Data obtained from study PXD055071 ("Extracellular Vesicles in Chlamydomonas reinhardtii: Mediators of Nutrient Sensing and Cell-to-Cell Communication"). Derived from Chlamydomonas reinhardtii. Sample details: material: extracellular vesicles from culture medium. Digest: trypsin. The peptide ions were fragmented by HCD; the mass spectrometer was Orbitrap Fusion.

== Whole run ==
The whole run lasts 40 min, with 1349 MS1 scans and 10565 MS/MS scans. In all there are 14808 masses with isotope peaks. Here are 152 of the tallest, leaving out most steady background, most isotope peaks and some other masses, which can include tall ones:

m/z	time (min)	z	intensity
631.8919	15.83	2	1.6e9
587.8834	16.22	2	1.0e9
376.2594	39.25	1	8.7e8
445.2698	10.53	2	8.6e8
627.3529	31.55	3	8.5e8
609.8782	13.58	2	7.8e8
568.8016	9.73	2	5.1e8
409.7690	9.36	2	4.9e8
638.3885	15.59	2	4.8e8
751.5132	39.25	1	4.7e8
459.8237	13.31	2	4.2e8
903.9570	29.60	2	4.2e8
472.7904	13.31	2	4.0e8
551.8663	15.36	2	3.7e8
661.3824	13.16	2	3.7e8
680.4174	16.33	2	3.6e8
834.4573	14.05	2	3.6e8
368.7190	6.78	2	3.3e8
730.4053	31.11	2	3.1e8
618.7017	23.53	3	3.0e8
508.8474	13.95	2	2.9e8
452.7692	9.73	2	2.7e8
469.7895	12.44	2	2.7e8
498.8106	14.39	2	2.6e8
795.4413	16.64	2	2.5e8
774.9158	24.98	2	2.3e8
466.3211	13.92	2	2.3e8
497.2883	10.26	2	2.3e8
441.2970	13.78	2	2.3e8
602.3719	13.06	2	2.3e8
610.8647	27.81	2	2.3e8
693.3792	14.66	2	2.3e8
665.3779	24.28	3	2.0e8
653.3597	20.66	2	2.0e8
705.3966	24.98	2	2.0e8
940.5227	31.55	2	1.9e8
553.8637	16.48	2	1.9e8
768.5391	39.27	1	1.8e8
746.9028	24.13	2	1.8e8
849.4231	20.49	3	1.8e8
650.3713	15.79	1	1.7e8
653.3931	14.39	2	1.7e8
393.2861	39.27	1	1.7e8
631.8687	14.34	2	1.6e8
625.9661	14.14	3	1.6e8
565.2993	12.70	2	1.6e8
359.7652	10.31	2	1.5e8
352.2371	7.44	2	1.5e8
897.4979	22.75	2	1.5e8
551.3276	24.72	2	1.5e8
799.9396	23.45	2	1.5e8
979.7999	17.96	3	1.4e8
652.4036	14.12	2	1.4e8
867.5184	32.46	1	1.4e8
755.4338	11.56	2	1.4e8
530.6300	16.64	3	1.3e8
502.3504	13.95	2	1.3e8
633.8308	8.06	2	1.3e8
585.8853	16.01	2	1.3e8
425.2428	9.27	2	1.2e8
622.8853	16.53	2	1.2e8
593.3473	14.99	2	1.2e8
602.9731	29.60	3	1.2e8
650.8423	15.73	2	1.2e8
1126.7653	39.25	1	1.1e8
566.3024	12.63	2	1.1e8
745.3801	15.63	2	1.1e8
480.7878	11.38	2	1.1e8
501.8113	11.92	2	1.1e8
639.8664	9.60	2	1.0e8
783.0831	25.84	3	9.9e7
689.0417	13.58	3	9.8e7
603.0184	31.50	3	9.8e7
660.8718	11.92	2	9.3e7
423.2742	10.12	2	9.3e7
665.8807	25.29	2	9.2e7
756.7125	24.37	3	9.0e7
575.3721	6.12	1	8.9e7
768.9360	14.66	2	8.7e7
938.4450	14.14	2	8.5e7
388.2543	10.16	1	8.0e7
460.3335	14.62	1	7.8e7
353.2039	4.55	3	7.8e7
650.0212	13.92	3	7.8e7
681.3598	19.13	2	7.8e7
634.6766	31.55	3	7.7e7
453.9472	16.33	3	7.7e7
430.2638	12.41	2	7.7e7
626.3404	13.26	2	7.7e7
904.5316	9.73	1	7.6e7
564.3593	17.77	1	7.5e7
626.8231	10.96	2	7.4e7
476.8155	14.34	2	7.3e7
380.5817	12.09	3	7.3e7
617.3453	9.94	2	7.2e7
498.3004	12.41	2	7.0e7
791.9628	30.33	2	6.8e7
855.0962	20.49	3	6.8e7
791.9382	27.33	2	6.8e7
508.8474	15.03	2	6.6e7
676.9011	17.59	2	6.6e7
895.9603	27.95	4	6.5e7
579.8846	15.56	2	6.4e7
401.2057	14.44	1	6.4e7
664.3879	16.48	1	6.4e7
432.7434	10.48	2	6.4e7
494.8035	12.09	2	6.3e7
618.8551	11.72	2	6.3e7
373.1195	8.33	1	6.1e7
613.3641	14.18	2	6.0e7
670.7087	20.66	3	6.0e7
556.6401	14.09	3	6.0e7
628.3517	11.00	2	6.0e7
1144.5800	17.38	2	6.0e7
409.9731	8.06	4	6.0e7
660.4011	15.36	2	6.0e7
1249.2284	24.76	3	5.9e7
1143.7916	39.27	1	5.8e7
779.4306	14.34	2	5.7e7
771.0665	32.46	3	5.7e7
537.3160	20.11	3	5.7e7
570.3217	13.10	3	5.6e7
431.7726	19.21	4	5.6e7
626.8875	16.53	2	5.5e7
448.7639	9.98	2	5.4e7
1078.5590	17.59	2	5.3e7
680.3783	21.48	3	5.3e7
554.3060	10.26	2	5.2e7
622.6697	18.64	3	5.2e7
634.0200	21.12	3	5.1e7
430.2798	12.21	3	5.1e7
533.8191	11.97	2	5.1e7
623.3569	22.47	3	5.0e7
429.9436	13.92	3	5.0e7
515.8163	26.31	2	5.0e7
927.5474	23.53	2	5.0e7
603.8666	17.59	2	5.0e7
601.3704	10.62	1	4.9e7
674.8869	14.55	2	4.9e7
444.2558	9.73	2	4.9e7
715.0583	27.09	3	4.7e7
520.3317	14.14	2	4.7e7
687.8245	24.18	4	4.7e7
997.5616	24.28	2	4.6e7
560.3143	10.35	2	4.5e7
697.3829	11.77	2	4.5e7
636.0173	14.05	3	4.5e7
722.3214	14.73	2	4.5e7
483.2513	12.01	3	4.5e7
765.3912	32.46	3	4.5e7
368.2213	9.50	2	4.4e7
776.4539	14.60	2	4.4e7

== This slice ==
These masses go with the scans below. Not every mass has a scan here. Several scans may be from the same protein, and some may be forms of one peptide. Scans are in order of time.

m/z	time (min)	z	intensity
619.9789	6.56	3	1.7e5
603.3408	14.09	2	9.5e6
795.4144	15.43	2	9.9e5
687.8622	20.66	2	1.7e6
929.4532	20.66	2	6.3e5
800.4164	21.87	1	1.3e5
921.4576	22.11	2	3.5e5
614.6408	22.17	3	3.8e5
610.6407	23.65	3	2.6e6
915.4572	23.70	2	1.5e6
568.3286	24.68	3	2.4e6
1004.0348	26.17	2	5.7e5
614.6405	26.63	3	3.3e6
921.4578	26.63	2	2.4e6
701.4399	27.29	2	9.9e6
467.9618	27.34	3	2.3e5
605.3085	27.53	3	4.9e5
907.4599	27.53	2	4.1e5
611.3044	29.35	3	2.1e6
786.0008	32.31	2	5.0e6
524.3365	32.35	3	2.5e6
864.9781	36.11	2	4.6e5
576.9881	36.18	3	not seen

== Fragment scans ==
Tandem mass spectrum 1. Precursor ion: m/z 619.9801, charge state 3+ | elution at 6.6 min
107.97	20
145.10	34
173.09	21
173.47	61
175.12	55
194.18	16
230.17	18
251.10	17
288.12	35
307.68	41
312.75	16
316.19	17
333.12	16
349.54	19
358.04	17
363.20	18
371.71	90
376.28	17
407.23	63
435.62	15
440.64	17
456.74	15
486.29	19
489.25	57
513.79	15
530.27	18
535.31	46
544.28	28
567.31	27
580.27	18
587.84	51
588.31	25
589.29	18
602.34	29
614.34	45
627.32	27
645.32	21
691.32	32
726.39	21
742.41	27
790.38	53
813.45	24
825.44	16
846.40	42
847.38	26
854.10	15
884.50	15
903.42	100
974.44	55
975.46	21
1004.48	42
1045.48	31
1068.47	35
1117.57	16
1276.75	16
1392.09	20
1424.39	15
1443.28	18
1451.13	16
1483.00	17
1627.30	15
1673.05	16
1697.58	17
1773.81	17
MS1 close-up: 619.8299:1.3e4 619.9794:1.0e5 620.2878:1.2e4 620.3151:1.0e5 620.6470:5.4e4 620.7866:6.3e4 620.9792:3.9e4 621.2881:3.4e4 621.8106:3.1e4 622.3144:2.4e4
Marked peaks: 175.12 y1 +R | 645.32 y6 | 846.40 y9 +GGS | 903.42 y10 +G | 974.44 y11 +A | 1045.48 y12 +A | 486.29 b2 +(tmt)-QQ | 614.34 b3 +Q | 742.41 b4 +Q | 813.45 b5 +A | 230.17 cleaved tag
Hits:
1. (tmt)-QQQQAAAGGGSGPC(cam)GVR (prob. 99%)
Source protein: NADPH:adrenodoxin oxidoreductase, mitochondrial (CHLRE_13g562550v5, A0A2K3CZ17)

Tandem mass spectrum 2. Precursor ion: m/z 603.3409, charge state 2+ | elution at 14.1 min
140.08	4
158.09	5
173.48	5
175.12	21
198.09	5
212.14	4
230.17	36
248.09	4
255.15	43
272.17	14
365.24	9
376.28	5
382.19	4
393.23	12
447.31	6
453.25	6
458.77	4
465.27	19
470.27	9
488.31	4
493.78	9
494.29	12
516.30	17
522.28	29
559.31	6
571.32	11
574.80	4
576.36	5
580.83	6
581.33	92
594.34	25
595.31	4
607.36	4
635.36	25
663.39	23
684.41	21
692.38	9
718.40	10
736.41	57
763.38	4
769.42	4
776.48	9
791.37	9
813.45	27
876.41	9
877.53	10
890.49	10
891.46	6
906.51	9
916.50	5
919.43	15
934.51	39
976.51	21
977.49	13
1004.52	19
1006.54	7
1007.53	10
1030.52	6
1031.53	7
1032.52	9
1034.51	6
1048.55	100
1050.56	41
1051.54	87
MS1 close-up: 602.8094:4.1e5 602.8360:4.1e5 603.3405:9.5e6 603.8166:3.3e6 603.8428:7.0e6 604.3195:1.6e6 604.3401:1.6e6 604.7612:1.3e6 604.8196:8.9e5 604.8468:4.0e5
Marked peaks: 175.12 y1 +R | 272.17 y2 +P | 470.27 y4 +PT | 571.32 y5 +T | 684.41 y6 +I | 813.45 y7 +E | 393.23 b1 +(tmt)-Y | 522.28 b2 +E | 635.36 b3 +I | 736.41 b4 +T | 934.51 b6 +PT | 158.09 y1-NH3 | 255.15 y2-NH3 | 453.25 y4-NH3 | 718.40 b4-H2O | 916.50 b6-H2O | 365.24 a1 | 494.29 a2 | 607.36 a3 | 906.51 a6 | 594.34 p-H2O²⁺ | 230.17 cleaved tag
Hits:
1. (tmt)-YEITPTPR (prob. 99%)
Source protein: Reticulon-like protein (CHLRE_16g689087v5, A8JAH1)

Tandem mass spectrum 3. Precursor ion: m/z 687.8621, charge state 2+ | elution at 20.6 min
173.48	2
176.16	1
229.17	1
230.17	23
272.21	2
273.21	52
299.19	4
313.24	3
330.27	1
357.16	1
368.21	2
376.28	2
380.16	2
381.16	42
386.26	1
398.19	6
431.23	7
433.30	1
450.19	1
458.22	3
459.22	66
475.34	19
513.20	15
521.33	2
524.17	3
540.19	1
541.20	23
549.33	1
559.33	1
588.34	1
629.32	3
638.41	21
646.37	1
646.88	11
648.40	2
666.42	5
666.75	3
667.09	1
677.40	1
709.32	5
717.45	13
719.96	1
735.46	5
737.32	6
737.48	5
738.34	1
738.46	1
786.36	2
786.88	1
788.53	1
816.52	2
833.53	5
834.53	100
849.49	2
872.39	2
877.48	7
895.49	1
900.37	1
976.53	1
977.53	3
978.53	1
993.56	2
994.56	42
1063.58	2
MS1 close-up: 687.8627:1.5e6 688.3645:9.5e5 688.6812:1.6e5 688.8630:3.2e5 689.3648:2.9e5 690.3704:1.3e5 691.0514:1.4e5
Marked peaks: 475.34 y2 +K(tmt)V | 638.41 y3 +Y | 737.48 y4 +V | 834.53 y5 +P | 994.56 y6 +C(cam) | 381.16 b1 +(tmt)-C(triox) | 541.20 b2 +C(cam) | 737.32 b4 +PV | 629.32 b6²⁺ +YK(tmt) | 977.53 y6-NH3 | 513.20 a2 | 709.32 a4 | 357.16 C(cam)PV internal | 521.33 YK(tmt) internal | 717.45 PVYK(tmt) internal | 230.17 cleaved tag
Hits:
1. (tmt)-C(triox)C(cam)PVYK(tmt)V (prob. 90%)
Source protein: Pherophorin domain-containing protein (CHLRE_09g396100v5, A0A2K3DD77)

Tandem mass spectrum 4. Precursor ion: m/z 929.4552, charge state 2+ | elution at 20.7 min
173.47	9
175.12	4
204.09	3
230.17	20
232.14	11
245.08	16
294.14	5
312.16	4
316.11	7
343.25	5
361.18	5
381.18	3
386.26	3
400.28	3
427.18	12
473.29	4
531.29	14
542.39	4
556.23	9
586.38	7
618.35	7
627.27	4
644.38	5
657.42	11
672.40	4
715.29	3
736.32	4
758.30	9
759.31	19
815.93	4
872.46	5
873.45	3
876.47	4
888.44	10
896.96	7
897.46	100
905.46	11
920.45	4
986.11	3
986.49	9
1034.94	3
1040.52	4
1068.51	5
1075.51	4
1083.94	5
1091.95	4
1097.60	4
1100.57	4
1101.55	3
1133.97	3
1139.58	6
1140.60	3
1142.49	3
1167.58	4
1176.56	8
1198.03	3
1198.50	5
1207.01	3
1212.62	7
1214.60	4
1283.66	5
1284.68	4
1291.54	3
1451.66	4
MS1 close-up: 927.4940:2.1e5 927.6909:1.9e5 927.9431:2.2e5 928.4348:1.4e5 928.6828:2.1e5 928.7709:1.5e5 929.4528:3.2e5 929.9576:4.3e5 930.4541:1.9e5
Marked peaks: 175.12 y1 +R | 343.25 b1 +(tmt)-L | 400.28 b2 +G | 618.35 b3 +W(diox) | 905.46 b6 +TAD | 1068.51 b7 +Y | 1167.58 b8 +V | 1451.66 y13-CH4SO | 1040.52 a7 | 897.46 p-CH4SO²⁺ | 920.45 p-H2O²⁺ | 230.17 cleaved tag
Hits:
1. (tmt)-LGW(diox)TADYVM(ox)ANSPR (prob. 40%)
Source protein: Pherophorin domain-containing protein (CHLRE_09g396100v5, A0A2K3DD77), if the peptide is right

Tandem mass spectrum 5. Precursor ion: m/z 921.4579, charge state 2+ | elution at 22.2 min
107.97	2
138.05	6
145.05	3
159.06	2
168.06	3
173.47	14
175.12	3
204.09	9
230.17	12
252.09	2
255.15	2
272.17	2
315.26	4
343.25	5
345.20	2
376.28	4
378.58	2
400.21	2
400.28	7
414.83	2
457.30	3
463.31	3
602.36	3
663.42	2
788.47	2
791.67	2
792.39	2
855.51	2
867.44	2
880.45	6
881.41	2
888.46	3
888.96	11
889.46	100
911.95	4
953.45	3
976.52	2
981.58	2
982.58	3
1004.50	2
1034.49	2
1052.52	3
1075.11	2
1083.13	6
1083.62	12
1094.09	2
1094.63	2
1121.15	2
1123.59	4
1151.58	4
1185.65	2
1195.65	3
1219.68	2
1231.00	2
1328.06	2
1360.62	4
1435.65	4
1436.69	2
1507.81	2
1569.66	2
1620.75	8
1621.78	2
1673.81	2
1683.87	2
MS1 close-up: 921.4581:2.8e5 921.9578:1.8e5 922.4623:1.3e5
Marked peaks: 175.12 y1 +R | 272.17 y2 +P | 953.45 y8 | 343.25 b1 +(tmt)-L | 400.28 b2 +G | 889.46 b6 | 1052.52 b7 +Y | 255.15 y2-NH3 | 1435.65 y13-CH4SO | 315.26 a1 | 230.17 cleaved tag
Hits:
1. (tmt)-LGW(ox)TADYVM(ox)ANSPR (prob. 75%)
Source protein: Pherophorin domain-containing protein (CHLRE_09g396100v5, A0A2K3DD77), if the peptide is right

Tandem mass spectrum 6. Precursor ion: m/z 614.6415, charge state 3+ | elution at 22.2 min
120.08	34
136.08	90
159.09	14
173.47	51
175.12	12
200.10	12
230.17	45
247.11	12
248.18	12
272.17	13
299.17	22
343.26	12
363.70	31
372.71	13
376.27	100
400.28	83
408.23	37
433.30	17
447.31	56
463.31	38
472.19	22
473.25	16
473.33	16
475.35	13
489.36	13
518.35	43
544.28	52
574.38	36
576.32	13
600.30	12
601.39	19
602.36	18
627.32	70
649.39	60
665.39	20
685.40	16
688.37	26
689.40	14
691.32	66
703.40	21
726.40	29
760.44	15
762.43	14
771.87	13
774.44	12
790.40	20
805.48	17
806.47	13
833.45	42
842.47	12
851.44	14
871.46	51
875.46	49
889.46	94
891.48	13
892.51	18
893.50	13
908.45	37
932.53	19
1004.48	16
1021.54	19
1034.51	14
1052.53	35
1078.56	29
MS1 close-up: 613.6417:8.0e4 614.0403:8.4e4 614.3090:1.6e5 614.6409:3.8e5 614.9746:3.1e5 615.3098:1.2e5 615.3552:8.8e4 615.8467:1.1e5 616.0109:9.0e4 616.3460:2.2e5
Marked peaks: 175.12 y1 +R | 272.17 y2 +P | 473.25 y4 +NS | 544.28 y5 +A | 691.32 y6 +M(ox) | 790.40 y7 +V | 343.26 b1 +(tmt)-L | 400.28 b2 +G | 602.36 b3 +W(ox) | 703.40 b4 +T | 774.44 b5 +A | 889.46 b6 +D | 1052.53 b7 +Y | 627.32 y6-CH4SO | 726.40 y7-CH4SO | 1004.48 y9-CH4SO | 685.40 b4-H2O | 871.46 b6-H2O | 1034.51 b7-H2O | 136.08 immonium Y | 159.09 immonium W | 230.17 cleaved tag
Hits:
1. (tmt)-LGW(ox)TADYVM(ox)ANSPR (prob. 90%)
Source protein: Pherophorin domain-containing protein (CHLRE_09g396100v5, A0A2K3DD77)

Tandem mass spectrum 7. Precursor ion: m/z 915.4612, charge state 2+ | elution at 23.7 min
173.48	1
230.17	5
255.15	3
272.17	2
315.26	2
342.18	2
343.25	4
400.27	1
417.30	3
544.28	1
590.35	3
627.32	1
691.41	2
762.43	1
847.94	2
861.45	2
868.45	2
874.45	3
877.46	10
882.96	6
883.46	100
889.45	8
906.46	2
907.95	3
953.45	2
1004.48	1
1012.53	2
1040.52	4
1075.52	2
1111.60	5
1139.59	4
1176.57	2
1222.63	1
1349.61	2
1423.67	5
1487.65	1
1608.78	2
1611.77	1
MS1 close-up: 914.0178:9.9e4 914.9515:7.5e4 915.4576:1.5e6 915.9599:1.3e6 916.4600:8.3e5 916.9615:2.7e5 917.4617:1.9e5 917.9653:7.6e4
Against scan 6, this peptide measures about 11.99 Da lighter. Recurring here: scan 6's b1, b2, y2 and y5. Moved by the same mass: that scan's b3 to 590.35, b5 to 762.43, b6 to 877.46, b7 to 1040.52.
Marked peaks: 272.17 y2 +PR | 544.28 y5 +ANS | 953.45 y8 +YVM(ox) | 1487.65 y13 | 343.25 b1 +(tmt)-L | 400.27 b2 +G | 590.35 b3 +W(kyn) | 762.43 b5 +TA | 877.46 b6 +D | 1040.52 b7 +Y | 1139.59 b8 +V | 255.15 y2-NH3 | 342.18 y3-NH3 | 627.32 y6-CH4SO | 889.45 y8-CH4SO | 1004.48 y9-CH4SO | 1075.52 y10-CH4SO | 1176.57 y11-CH4SO | 1423.67 y13-CH4SO | 1222.63 b9-CH4SO | 315.26 a1 | 1012.53 a7 | 1111.60 a8 | 883.46 p-CH4SO²⁺ | 906.46 p-H2O²⁺ | 230.17 cleaved tag
Hits:
1. (tmt)-LGW(kyn)TADYVM(ox)ANSPR (prob. 90%)
Source protein: Pherophorin domain-containing protein (CHLRE_09g396100v5, A0A2K3DD77)

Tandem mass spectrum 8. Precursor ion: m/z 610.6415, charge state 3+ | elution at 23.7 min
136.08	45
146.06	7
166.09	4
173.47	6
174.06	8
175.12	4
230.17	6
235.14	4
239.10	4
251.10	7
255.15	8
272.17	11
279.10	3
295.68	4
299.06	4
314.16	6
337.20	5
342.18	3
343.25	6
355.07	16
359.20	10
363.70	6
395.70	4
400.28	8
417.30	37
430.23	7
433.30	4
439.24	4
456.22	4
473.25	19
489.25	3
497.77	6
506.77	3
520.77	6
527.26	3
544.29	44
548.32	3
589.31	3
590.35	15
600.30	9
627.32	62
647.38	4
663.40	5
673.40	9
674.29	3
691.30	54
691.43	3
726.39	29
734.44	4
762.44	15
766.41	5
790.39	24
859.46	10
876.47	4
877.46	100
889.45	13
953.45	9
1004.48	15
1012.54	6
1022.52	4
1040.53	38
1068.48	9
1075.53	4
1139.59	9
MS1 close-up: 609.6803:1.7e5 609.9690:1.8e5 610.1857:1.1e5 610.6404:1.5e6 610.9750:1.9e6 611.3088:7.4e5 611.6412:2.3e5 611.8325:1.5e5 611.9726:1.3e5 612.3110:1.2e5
Same neutral mass as scan 7, in a different charge state and at about the same time. Shared peaks include that scan's b3, b5, b6, b7, b8, y2, y5 and y8.
Marked peaks: 175.12 y1 +R | 272.17 y2 +P | 359.20 y3 +S | 473.25 y4 +N | 544.29 y5 +A | 790.39 y7 +VM(ox) | 395.70 y7²⁺ | 953.45 y8 +Y | 1068.48 y9 +D | 343.25 b1 +(tmt)-L | 400.28 b2 +G | 590.35 b3 +W(kyn) | 762.44 b5 +TA | 877.46 b6 +D | 1040.53 b7 +Y | 1139.59 b8 +V | 255.15 y2-NH3 | 342.18 y3-NH3 | 456.22 y4-NH3 | 527.26 y5-NH3 | 627.32 y6-CH4SO | 674.29 y6-NH3 | 726.39 y7-CH4SO | 889.45 y8-CH4SO | 1004.48 y9-CH4SO | 859.46 b6-H2O | 1022.52 b7-H2O | 734.44 a5 | 1012.54 a7 | 589.31 p-CH4SO³⁺ | 251.10 DY-CO internal | 279.10 DY internal | 136.08 immonium Y | 230.17 cleaved tag
Hits:
1. (tmt)-LGW(kyn)TADYVM(ox)ANSPR (prob. 90%)
Source protein: Pherophorin domain-containing protein (CHLRE_09g396100v5, A0A2K3DD77)

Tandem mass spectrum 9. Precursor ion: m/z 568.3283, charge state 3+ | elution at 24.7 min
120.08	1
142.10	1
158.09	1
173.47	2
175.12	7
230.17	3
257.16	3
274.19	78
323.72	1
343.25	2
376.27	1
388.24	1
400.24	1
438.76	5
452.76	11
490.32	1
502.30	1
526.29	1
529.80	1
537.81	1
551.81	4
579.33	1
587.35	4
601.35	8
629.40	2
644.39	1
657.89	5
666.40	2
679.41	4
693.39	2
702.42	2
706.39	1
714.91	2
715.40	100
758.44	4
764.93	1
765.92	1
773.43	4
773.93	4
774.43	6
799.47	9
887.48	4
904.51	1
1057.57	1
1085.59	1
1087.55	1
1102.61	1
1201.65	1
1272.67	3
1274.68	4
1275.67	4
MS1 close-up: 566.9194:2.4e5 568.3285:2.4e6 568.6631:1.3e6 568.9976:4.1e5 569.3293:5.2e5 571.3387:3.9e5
Marked peaks: 175.12 y1 +R | 274.19 y2 +V | 502.30 y4 +LD | 702.42 y6 +TV | 799.47 y7 +P | 400.24 y7²⁺ | 343.25 b1 +(tmt)-I | 490.32 b2 +F | 323.72 b3²⁺ +R | 388.24 b4²⁺ +E | 904.51 b5 +E | 452.76 b5²⁺ | 1102.61 b7 +PT | 551.81 b7²⁺ | 601.35 b8²⁺ +V | 657.89 b9²⁺ +L | 715.40 b10²⁺ +D | 764.93 b11²⁺ +V | 158.09 y1-NH3 | 257.16 y2-NH3 | 629.40 b3-NH3 | 758.44 b4-NH3 | 887.48 b5-NH3 | 1085.59 b7-NH3 | 706.39 b10-H2O²⁺ | 526.29 PTVLD internal | 120.08 immonium F | 230.17 cleaved tag
Hits:
1. (tmt)-IFREEPTVLDVR (prob. 99%)
Source protein: Serine/threonine-protein phosphatase (CHLRE_01g050850v5, A0A2K3E839)

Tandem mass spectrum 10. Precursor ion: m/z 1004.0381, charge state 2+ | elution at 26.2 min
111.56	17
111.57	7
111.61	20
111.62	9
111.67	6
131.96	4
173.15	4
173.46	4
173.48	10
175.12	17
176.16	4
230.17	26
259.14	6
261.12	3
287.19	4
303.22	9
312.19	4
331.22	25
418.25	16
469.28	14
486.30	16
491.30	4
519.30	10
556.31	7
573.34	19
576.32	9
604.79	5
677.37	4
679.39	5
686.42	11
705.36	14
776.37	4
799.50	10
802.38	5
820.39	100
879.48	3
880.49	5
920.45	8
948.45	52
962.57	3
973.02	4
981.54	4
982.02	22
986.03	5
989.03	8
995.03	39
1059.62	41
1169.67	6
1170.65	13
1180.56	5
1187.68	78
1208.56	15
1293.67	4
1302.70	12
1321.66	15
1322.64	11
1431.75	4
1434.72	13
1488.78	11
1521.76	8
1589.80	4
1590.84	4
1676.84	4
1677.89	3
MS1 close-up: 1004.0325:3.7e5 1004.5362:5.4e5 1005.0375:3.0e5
Marked peaks: 175.12 y1 +R | 486.30 y4 +PLT | 573.34 y5 +S | 686.42 y6 +L | 799.50 y7 +L | 962.57 y8 +Y | 1059.62 y9 +P | 1187.68 y10 +Q | 1302.70 y11 +D | 1431.75 y12 +E | 1488.78 y13 +G | 1676.84 y15 +ST | 331.22 b1 +(tmt)-T | 418.25 b2 +S | 519.30 b3 +T | 576.32 b4 +G | 705.36 b5 +E | 820.39 b6 +D | 948.45 b7 +Q | 1208.56 b9 +PY | 1321.66 b10 +L | 1434.72 b11 +L | 1521.76 b12 +S | 259.14 y2-NH3 | 469.28 y4-NH3 | 556.31 y5-NH3 | 1169.67 y10-H2O | 1170.65 y10-NH3 | 802.38 b6-H2O | 303.22 a1 | 491.30 a3 | 677.37 a5 | 920.45 a7 | 1180.56 a9 | 995.03 p-H2O²⁺ | 261.12 PY internal | 312.19 PLT internal | 230.17 cleaved tag
Hits:
1. (tmt)-TSTGEDQPYLLSPLTR (prob. 99%)
Source protein: Pherophorin domain-containing protein (CHLRE_11g483250v5, A0A2K3D8W9)

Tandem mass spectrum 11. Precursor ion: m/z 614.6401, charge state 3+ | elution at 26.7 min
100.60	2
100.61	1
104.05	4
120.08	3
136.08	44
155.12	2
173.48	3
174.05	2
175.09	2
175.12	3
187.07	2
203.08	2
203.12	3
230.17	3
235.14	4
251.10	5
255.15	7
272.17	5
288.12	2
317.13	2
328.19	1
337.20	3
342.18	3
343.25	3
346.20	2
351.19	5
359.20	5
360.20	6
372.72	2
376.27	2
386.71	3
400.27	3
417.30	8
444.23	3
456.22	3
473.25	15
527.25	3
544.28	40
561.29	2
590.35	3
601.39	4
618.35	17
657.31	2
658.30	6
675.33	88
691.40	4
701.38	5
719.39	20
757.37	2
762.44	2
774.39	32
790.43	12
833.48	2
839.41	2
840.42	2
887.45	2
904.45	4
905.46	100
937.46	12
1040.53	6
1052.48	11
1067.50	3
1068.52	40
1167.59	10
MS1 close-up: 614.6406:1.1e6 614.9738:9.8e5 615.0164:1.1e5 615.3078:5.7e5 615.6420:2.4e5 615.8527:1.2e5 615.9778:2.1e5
The same precursor as scan 6, but 4 min later. A modification may sit on another residue here, which would move the fragments between the two sites. The peaks in common include scan 6's b1, b2, y1, y2, y4 and y5.
Marked peaks: 175.12 y1 +R | 272.17 y2 +P | 359.20 y3 +S | 473.25 y4 +N | 544.28 y5 +A | 675.33 y6 +M | 774.39 y7 +V | 937.46 y8 +Y | 1052.48 y9 +D | 343.25 b1 +(tmt)-L | 400.27 b2 +G | 618.35 b3 +W(diox) | 719.39 b4 +T | 790.43 b5 +A | 905.46 b6 +D | 1068.52 b7 +Y | 1167.59 b8 +V | 255.15 y2-NH3 | 342.18 y3-NH3 | 456.22 y4-NH3 | 527.25 y5-NH3 | 657.31 y6-H2O | 658.30 y6-NH3 | 757.37 y7-NH3 | 701.38 b4-H2O | 887.45 b6-H2O | 590.35 a3 | 691.40 a4 | 762.44 a5 | 1040.53 a7 | 175.09 MA-CO internal | 187.07 AD internal | 203.08 MA internal | 288.12 TAD internal | 317.13 MAN internal | 104.05 immonium M | 136.08 immonium Y | 230.17 cleaved tag
Hits:
1. (tmt)-LGW(diox)TADYVMANSPR (prob. 90%)
Source protein: Pherophorin domain-containing protein (CHLRE_09g396100v5, A0A2K3DD77)

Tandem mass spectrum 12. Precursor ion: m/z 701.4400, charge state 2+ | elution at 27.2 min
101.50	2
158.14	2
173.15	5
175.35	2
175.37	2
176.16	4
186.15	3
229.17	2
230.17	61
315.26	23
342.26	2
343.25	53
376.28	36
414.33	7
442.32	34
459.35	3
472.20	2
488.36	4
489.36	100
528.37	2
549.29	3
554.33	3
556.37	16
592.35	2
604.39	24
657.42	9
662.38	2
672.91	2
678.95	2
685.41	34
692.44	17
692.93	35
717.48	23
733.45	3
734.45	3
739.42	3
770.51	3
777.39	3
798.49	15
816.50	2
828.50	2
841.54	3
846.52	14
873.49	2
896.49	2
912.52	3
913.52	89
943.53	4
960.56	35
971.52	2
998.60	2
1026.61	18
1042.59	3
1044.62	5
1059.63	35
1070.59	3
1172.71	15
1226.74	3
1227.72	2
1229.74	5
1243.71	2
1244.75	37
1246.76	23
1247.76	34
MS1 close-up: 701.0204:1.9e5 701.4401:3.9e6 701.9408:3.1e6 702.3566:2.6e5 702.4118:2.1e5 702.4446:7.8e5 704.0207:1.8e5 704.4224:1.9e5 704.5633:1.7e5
Marked peaks: 376.28 y1 +K(tmt) | 489.36 y2 +I | 604.39 y3 +D | 717.48 y4 +L | 846.52 y5 +E | 960.56 y6 +N | 1059.63 y7 +V | 343.25 b1 +(tmt)-L | 442.32 b2 +V | 556.37 b3 +N | 685.41 b4 +E | 798.49 b5 +L | 913.52 b6 +D | 1026.61 b7 +I | 828.50 y5-H2O | 943.53 y6-NH3 | 896.49 b6-NH3 | 315.26 a1 | 414.33 a2 | 528.37 a3 | 657.42 a4 | 692.44 p-H2O²⁺ | 692.93 p-NH3²⁺ | 472.20 NELD internal | 230.17 cleaved tag
Hits:
1. (tmt)-LVNELDIK(tmt) (prob. 99%)
Source protein: Elongation factor 3 (CHLRE_04g222700v5, A8ISZ1)

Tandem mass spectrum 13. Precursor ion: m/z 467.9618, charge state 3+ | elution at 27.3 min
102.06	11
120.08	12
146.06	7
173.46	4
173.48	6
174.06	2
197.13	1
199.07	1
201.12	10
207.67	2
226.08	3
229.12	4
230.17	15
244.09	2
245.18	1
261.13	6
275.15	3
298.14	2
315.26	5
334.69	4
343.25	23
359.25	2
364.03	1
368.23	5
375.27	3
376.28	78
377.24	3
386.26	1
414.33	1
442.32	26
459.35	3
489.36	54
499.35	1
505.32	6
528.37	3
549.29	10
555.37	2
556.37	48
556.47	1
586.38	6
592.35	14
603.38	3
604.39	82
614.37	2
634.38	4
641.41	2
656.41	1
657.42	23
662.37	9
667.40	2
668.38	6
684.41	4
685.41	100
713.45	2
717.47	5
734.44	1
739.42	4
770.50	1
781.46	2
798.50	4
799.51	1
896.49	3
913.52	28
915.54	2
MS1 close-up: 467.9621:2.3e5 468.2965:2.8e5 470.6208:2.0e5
The same neutral mass as scan 12, at another charge and at about the same time. Shared peaks include scan 12's b3, b4, b5, b6, y1, y2, y3 and y4.
Marked peaks: 376.28 y1 +K(tmt) | 489.36 y2 +I | 245.18 y2²⁺ | 604.39 y3 +D | 717.47 y4 +L | 343.25 b1 +(tmt)-L | 442.32 b2 +V | 556.37 b3 +N | 685.41 b4 +E | 798.50 b5 +L | 913.52 b6 +D | 359.25 y1-NH3 | 586.38 y3-H2O | 667.40 b4-H2O | 668.38 b4-NH3 | 781.46 b5-NH3 | 896.49 b6-NH3 | 315.26 a1 | 414.33 a2 | 528.37 a3 | 657.42 a4 | 770.50 a5 | 201.12 LD-CO internal | 226.08 NE-H2O internal | 229.12 LD internal | 244.09 NE internal | 102.06 immonium E | 230.17 cleaved tag
Hits:
1. (tmt)-LVNELDIK(tmt) (prob. 99%)
Source protein: Elongation factor 3 (CHLRE_04g222700v5, A8ISZ1)

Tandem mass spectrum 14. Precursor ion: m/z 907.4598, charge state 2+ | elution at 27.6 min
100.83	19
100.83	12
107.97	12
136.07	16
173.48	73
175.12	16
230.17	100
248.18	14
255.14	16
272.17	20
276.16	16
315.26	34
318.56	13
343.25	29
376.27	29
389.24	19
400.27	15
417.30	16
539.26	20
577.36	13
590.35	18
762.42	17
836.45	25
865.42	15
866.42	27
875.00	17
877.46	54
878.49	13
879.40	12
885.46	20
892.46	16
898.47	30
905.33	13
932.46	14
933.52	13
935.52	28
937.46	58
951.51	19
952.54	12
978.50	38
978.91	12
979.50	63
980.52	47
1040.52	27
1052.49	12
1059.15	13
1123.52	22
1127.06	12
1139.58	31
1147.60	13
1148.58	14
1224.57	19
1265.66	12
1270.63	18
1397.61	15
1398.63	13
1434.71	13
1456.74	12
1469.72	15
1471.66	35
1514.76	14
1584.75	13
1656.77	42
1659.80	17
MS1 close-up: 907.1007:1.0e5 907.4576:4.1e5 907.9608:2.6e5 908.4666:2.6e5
Relative to scan 8, this peptide measures about 16.00 Da lighter. The peaks in common include scan 8's b1, b2, b3, b6, b7, b8, y1 and y2. Moved by the same mass: scan 8's y8 to 937.46, y9 to 1052.49.
Marked peaks: 175.12 y1 +R | 272.17 y2 +P | 937.46 y8 | 1052.49 y9 +D | 1123.52 y10 +A | 1224.57 y11 +T | 1471.66 y13 +GW(kyn) | 343.25 b1 +(tmt)-L | 400.27 b2 +G | 590.35 b3 +W(kyn) | 877.46 b6 +TAD | 1040.52 b7 +Y | 1139.58 b8 +V | 1270.63 b9 +M | 255.14 y2-NH3 | 1397.61 y12-NH3 | 315.26 a1 | 136.07 immonium Y | 230.17 cleaved tag
Hits:
1. (tmt)-LGW(kyn)TADYVMANSPR (prob. 90%)
Source protein: Pherophorin domain-containing protein (CHLRE_09g396100v5, A0A2K3DD77)

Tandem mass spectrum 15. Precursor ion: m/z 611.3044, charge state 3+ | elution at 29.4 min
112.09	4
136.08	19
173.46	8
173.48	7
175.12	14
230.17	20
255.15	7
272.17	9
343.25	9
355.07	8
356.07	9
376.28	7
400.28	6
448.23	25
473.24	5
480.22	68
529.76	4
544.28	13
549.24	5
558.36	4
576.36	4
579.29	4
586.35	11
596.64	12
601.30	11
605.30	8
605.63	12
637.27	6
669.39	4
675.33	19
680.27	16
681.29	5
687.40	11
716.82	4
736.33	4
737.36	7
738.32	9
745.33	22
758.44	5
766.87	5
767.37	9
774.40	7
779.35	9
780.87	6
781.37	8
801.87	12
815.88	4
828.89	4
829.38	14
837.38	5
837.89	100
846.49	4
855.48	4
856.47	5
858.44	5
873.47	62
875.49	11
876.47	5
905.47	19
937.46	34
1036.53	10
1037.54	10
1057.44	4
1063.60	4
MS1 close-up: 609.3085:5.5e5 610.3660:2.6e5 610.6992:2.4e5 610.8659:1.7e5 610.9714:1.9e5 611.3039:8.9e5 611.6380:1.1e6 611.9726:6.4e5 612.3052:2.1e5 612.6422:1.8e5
Relative to scan 11, this peptide measures about 10.01 Da lighter. The peaks in common include scan 11's b2, y1, y2, y4, y5, y6, y7 and y8.
Marked peaks: 175.12 y1 +R | 272.17 y2 +P | 473.24 y4 +NS | 544.28 y5 +A | 675.33 y6 +M | 774.40 y7 +V | 937.46 y8 +Y | 716.82 y12²⁺ | 745.33 y13²⁺ +G | 343.25 b1 +(tmt)-L | 400.28 b2 +G | 586.35 b3 +W | 687.40 b4 +T | 758.44 b5 +A | 255.15 y2-NH3 | 1057.44 y9-NH3 | 736.33 y13-H2O²⁺ | 669.39 b4-H2O | 558.36 a3 | 605.30 p-H2O³⁺ | 605.63 p-NH3³⁺ | 112.09 immonium R-NH3 | 136.08 immonium Y | 230.17 cleaved tag
Hits:
1. (tmt)-LGWTADYVMANSPR with a sodium ion in place of a proton (+21.982 Da) (unlocalised) (prob. 90%)
Source protein: Pherophorin domain-containing protein (CHLRE_09g396100v5, A0A2K3DD77)

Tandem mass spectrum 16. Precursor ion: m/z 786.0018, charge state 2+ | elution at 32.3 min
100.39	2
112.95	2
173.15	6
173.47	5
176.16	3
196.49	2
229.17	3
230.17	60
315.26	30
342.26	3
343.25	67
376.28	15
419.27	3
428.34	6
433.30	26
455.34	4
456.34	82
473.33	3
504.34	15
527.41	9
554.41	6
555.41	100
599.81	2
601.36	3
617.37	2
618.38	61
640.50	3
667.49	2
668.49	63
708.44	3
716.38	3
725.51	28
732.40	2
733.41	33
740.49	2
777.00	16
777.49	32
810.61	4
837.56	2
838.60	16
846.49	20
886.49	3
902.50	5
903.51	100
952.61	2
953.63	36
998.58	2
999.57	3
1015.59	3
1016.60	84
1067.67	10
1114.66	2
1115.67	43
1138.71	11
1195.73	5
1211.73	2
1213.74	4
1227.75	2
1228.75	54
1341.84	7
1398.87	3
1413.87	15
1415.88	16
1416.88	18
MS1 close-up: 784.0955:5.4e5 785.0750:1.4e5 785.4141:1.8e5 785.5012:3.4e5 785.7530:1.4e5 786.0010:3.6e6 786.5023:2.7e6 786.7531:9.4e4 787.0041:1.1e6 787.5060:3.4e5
Marked peaks: 376.28 y1 +K(tmt) | 433.30 y2 +G | 504.34 y3 +A | 618.38 y4 +N | 733.41 y5 +D | 846.49 y6 +L | 903.51 y7 +G | 1016.60 y8 +L | 1115.67 y9 +V | 1228.75 y10 +L | 343.25 b1 +(tmt)-I | 456.34 b2 +L | 555.41 b3 +V | 668.49 b4 +L | 725.51 b5 +G | 838.60 b6 +L | 953.63 b7 +D | 1067.67 b8 +N | 1138.71 b9 +A | 1195.73 b10 +G | 601.36 y4-NH3 | 716.38 y5-NH3 | 886.49 y7-NH3 | 998.58 y8-H2O | 999.57 y8-NH3 | 1211.73 y10-NH3 | 315.26 a1 | 428.34 a2 | 527.41 a3 | 640.50 a4 | 810.61 a6 | 777.00 p-H2O²⁺ | 777.49 p-NH3²⁺ | 230.17 cleaved tag
Hits:
1. (tmt)-ILVLGLDNAGK(tmt) (prob. 99%)
Source protein: ADP-ribosylation factor-like protein 3 (ARL3, A8ISN6)

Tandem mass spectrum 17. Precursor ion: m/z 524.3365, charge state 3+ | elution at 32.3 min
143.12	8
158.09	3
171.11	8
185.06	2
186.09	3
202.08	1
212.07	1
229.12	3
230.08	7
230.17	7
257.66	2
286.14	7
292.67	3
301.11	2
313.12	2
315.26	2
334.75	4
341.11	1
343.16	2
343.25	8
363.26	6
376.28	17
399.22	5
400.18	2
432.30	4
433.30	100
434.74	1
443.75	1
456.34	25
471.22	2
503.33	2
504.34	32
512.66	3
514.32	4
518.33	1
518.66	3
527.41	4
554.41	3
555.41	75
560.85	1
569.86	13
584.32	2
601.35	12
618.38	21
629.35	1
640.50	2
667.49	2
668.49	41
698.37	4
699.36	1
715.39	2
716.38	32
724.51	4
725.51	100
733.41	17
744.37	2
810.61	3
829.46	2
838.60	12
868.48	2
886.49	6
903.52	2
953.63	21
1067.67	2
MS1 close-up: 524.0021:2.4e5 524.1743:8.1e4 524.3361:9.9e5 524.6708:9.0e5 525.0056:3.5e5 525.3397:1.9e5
The same neutral mass as scan 16, in a different charge state and at about the same time. The peaks in common include scan 16's b7, b8, y1, y2, y3, y4, y5 and y7.
Marked peaks: 376.28 y1 +K(tmt) | 433.30 y2 +G | 504.34 y3 +A | 618.38 y4 +N | 733.41 y5 +D | 903.52 y7 +GL | 343.25 b1 +(tmt)-I | 456.34 b2 +L | 555.41 b3 +V | 668.49 b4 +L | 725.51 b5 +G | 838.60 b6 +L | 953.63 b7 +D | 1067.67 b8 +N | 601.35 y4-NH3 | 716.38 y5-NH3 | 829.46 y6-NH3 | 886.49 y7-NH3 | 443.75 y7-NH3²⁺ | 315.26 a1 | 527.41 a3 | 640.50 a4 | 810.61 a6 | 518.33 p-H2O³⁺ | 518.66 p-NH3³⁺ | 143.12 LG-CO internal | 158.09 NA-CO internal | 171.11 LG internal | 186.09 NA internal | 202.08 DN-CO internal | 229.12 LD internal | 230.08 DN internal | 286.14 GLD internal | 301.11 DNA internal | 343.16 LDN internal | 399.22 LGLD internal | 230.17 cleaved tag
Hits:
1. (tmt)-ILVLGLDNAGK(tmt) (prob. 99%)
Source protein: ADP-ribosylation factor-like protein 3 (ARL3, A8ISN6)

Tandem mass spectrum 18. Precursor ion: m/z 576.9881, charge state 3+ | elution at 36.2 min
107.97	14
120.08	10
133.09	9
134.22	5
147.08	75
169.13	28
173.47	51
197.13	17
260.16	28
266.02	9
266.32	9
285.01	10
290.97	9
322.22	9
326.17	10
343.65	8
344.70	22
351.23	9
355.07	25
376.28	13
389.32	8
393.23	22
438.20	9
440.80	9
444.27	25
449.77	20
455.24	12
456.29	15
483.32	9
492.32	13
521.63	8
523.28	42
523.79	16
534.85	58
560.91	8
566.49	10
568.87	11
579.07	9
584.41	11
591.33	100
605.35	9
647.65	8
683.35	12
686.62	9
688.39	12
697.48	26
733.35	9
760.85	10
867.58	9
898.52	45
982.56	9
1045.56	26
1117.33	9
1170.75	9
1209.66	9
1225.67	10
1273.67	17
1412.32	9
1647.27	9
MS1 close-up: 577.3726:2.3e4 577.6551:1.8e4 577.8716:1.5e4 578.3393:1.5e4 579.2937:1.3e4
Marked peaks: 147.08 y1 +Q | 260.16 y2 +L | 456.29 y4 +PV | 444.27 b2 +(tmt)-VD | 591.33 b3 +F | 688.39 b4 +P | 898.52 b6 +PL | 1045.56 b7 +M(ox) | 1273.67 b9 +VE | 326.17 VEP internal | 455.24 PPLM(ox) internal | 120.08 immonium F
Hits:
1. (tmt)-VDFPPLM(ox)VEPVLQ (prob. 99%)
Source protein: BTB domain-containing protein (CHLRE_03g174200v5, A0A2K3DX97)

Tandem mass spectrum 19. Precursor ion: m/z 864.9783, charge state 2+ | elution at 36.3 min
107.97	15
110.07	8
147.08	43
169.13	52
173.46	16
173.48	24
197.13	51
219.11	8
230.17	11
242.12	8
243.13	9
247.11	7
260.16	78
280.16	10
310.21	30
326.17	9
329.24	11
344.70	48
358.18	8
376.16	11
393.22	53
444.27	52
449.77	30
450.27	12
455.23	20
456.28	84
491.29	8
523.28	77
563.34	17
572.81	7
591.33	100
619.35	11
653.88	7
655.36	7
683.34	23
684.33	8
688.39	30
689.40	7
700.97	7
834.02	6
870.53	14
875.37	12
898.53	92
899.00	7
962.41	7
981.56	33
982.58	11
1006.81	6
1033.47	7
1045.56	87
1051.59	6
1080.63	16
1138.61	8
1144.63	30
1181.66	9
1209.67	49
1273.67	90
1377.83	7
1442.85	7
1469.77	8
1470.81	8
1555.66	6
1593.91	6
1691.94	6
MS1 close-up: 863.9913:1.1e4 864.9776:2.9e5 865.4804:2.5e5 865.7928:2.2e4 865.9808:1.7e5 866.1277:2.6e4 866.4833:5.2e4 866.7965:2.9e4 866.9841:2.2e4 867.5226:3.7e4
Same neutral mass as scan 18, at another charge and at about the same time. The peaks in common include scan 18's b3, b4, b6, b7, b9, y1, y2 and y4.
Marked peaks: 147.08 y1 +Q | 260.16 y2 +L | 456.28 y4 +PV | 1138.61 y10 | 329.24 b1 +(tmt)-V | 444.27 b2 +D | 591.33 b3 +F | 688.39 b4 +P | 898.53 b6 +PL | 1045.56 b7 +M(ox) | 1144.63 b8 +V | 1273.67 b9 +E | 243.13 y2-NH3 | 981.56 b7-CH4SO | 1080.63 b8-CH4SO | 1209.67 b9-CH4SO | 563.34 a3 | 870.53 a6 | 169.13 PV-CO internal | 197.13 PV internal | 219.11 M(ox)V-CO internal | 247.11 M(ox)V internal | 310.21 PVL internal | 326.17 VEP internal | 358.18 PLM(ox) internal | 376.16 M(ox)VE internal | 455.23 PPLM(ox) internal | 683.34 PPLM(ox)VE internal | 230.17 cleaved tag
Hits:
1. (tmt)-VDFPPLM(ox)VEPVLQ (prob. 99%)
Source protein: BTB domain-containing protein (CHLRE_03g174200v5, A0A2K3DX97)

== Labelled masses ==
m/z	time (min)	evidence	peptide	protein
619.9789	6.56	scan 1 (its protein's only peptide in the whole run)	(tmt)-QQQQAAAGGGSGPC(cam)GVR	NADPH:adrenodoxin oxidoreductase, mitochondrial (A0A2K3CZ17) (rests on one peptide)
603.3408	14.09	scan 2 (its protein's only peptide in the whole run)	(tmt)-YEITPTPR	Reticulon-like protein (A8JAH1) (rests on one peptide)
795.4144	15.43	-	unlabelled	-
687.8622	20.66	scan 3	(tmt)-C(triox)C(cam)PVYK(tmt)V	Pherophorin domain-containing protein (A0A2K3DD77)
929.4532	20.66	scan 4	(tmt)-LGW(diox)TADYVM(ox)ANSPR (only a guess)	Pherophorin domain-containing protein (A0A2K3DD77), if the peptide is right
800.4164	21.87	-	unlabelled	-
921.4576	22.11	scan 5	(tmt)-LGW(ox)TADYVM(ox)ANSPR (uncertain)	Pherophorin domain-containing protein (A0A2K3DD77), if the peptide is right
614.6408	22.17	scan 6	(tmt)-LGW(ox)TADYVM(ox)ANSPR	Pherophorin domain-containing protein (A0A2K3DD77)
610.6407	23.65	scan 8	(tmt)-LGW(kyn)TADYVM(ox)ANSPR	Pherophorin domain-containing protein (A0A2K3DD77)
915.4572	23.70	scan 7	(tmt)-LGW(kyn)TADYVM(ox)ANSPR	Pherophorin domain-containing protein (A0A2K3DD77)
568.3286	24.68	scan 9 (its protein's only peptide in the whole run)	(tmt)-IFREEPTVLDVR	Serine/threonine-protein phosphatase (A0A2K3E839) (rests on one peptide)
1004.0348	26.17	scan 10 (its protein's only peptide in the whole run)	(tmt)-TSTGEDQPYLLSPLTR	Pherophorin domain-containing protein (A0A2K3D8W9) (rests on one peptide)
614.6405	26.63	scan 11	(tmt)-LGW(diox)TADYVMANSPR	Pherophorin domain-containing protein (A0A2K3DD77)
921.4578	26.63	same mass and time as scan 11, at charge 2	(tmt)-LGW(diox)TADYVMANSPR	Pherophorin domain-containing protein (A0A2K3DD77)
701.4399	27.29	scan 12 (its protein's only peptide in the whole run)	(tmt)-LVNELDIK(tmt)	Elongation factor 3 (A8ISZ1) (rests on one peptide)
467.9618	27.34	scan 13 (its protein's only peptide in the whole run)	(tmt)-LVNELDIK(tmt)	Elongation factor 3 (A8ISZ1) (rests on one peptide)
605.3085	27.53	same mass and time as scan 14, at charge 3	(tmt)-LGW(kyn)TADYVMANSPR	Pherophorin domain-containing protein (A0A2K3DD77)
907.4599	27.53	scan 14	(tmt)-LGW(kyn)TADYVMANSPR	Pherophorin domain-containing protein (A0A2K3DD77)
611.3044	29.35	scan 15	(tmt)-LGWTADYVMANSPR + a sodium ion in place of a proton (+21.982 Da) (site open)	Pherophorin domain-containing protein (A0A2K3DD77)
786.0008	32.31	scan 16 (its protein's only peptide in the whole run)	(tmt)-ILVLGLDNAGK(tmt)	ARL3 (rests on one peptide)
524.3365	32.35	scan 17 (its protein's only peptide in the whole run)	(tmt)-ILVLGLDNAGK(tmt)	ARL3 (rests on one peptide)
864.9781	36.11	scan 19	(tmt)-VDFPPLM(ox)VEPVLQ	BTB domain-containing protein (A0A2K3DX97)
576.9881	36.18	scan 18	(tmt)-VDFPPLM(ox)VEPVLQ	BTB domain-containing protein (A0A2K3DX97)

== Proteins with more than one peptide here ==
- Scans 3, 6, 7, 8, 11, 14 and 15: 2 peptides of Pherophorin domain-containing protein (CHLRE_09g396100v5, A0A2K3DD77). These scans cover residues 121-134 and 169-175 of its 175 residues. Scans 4 and 5 may belong here too.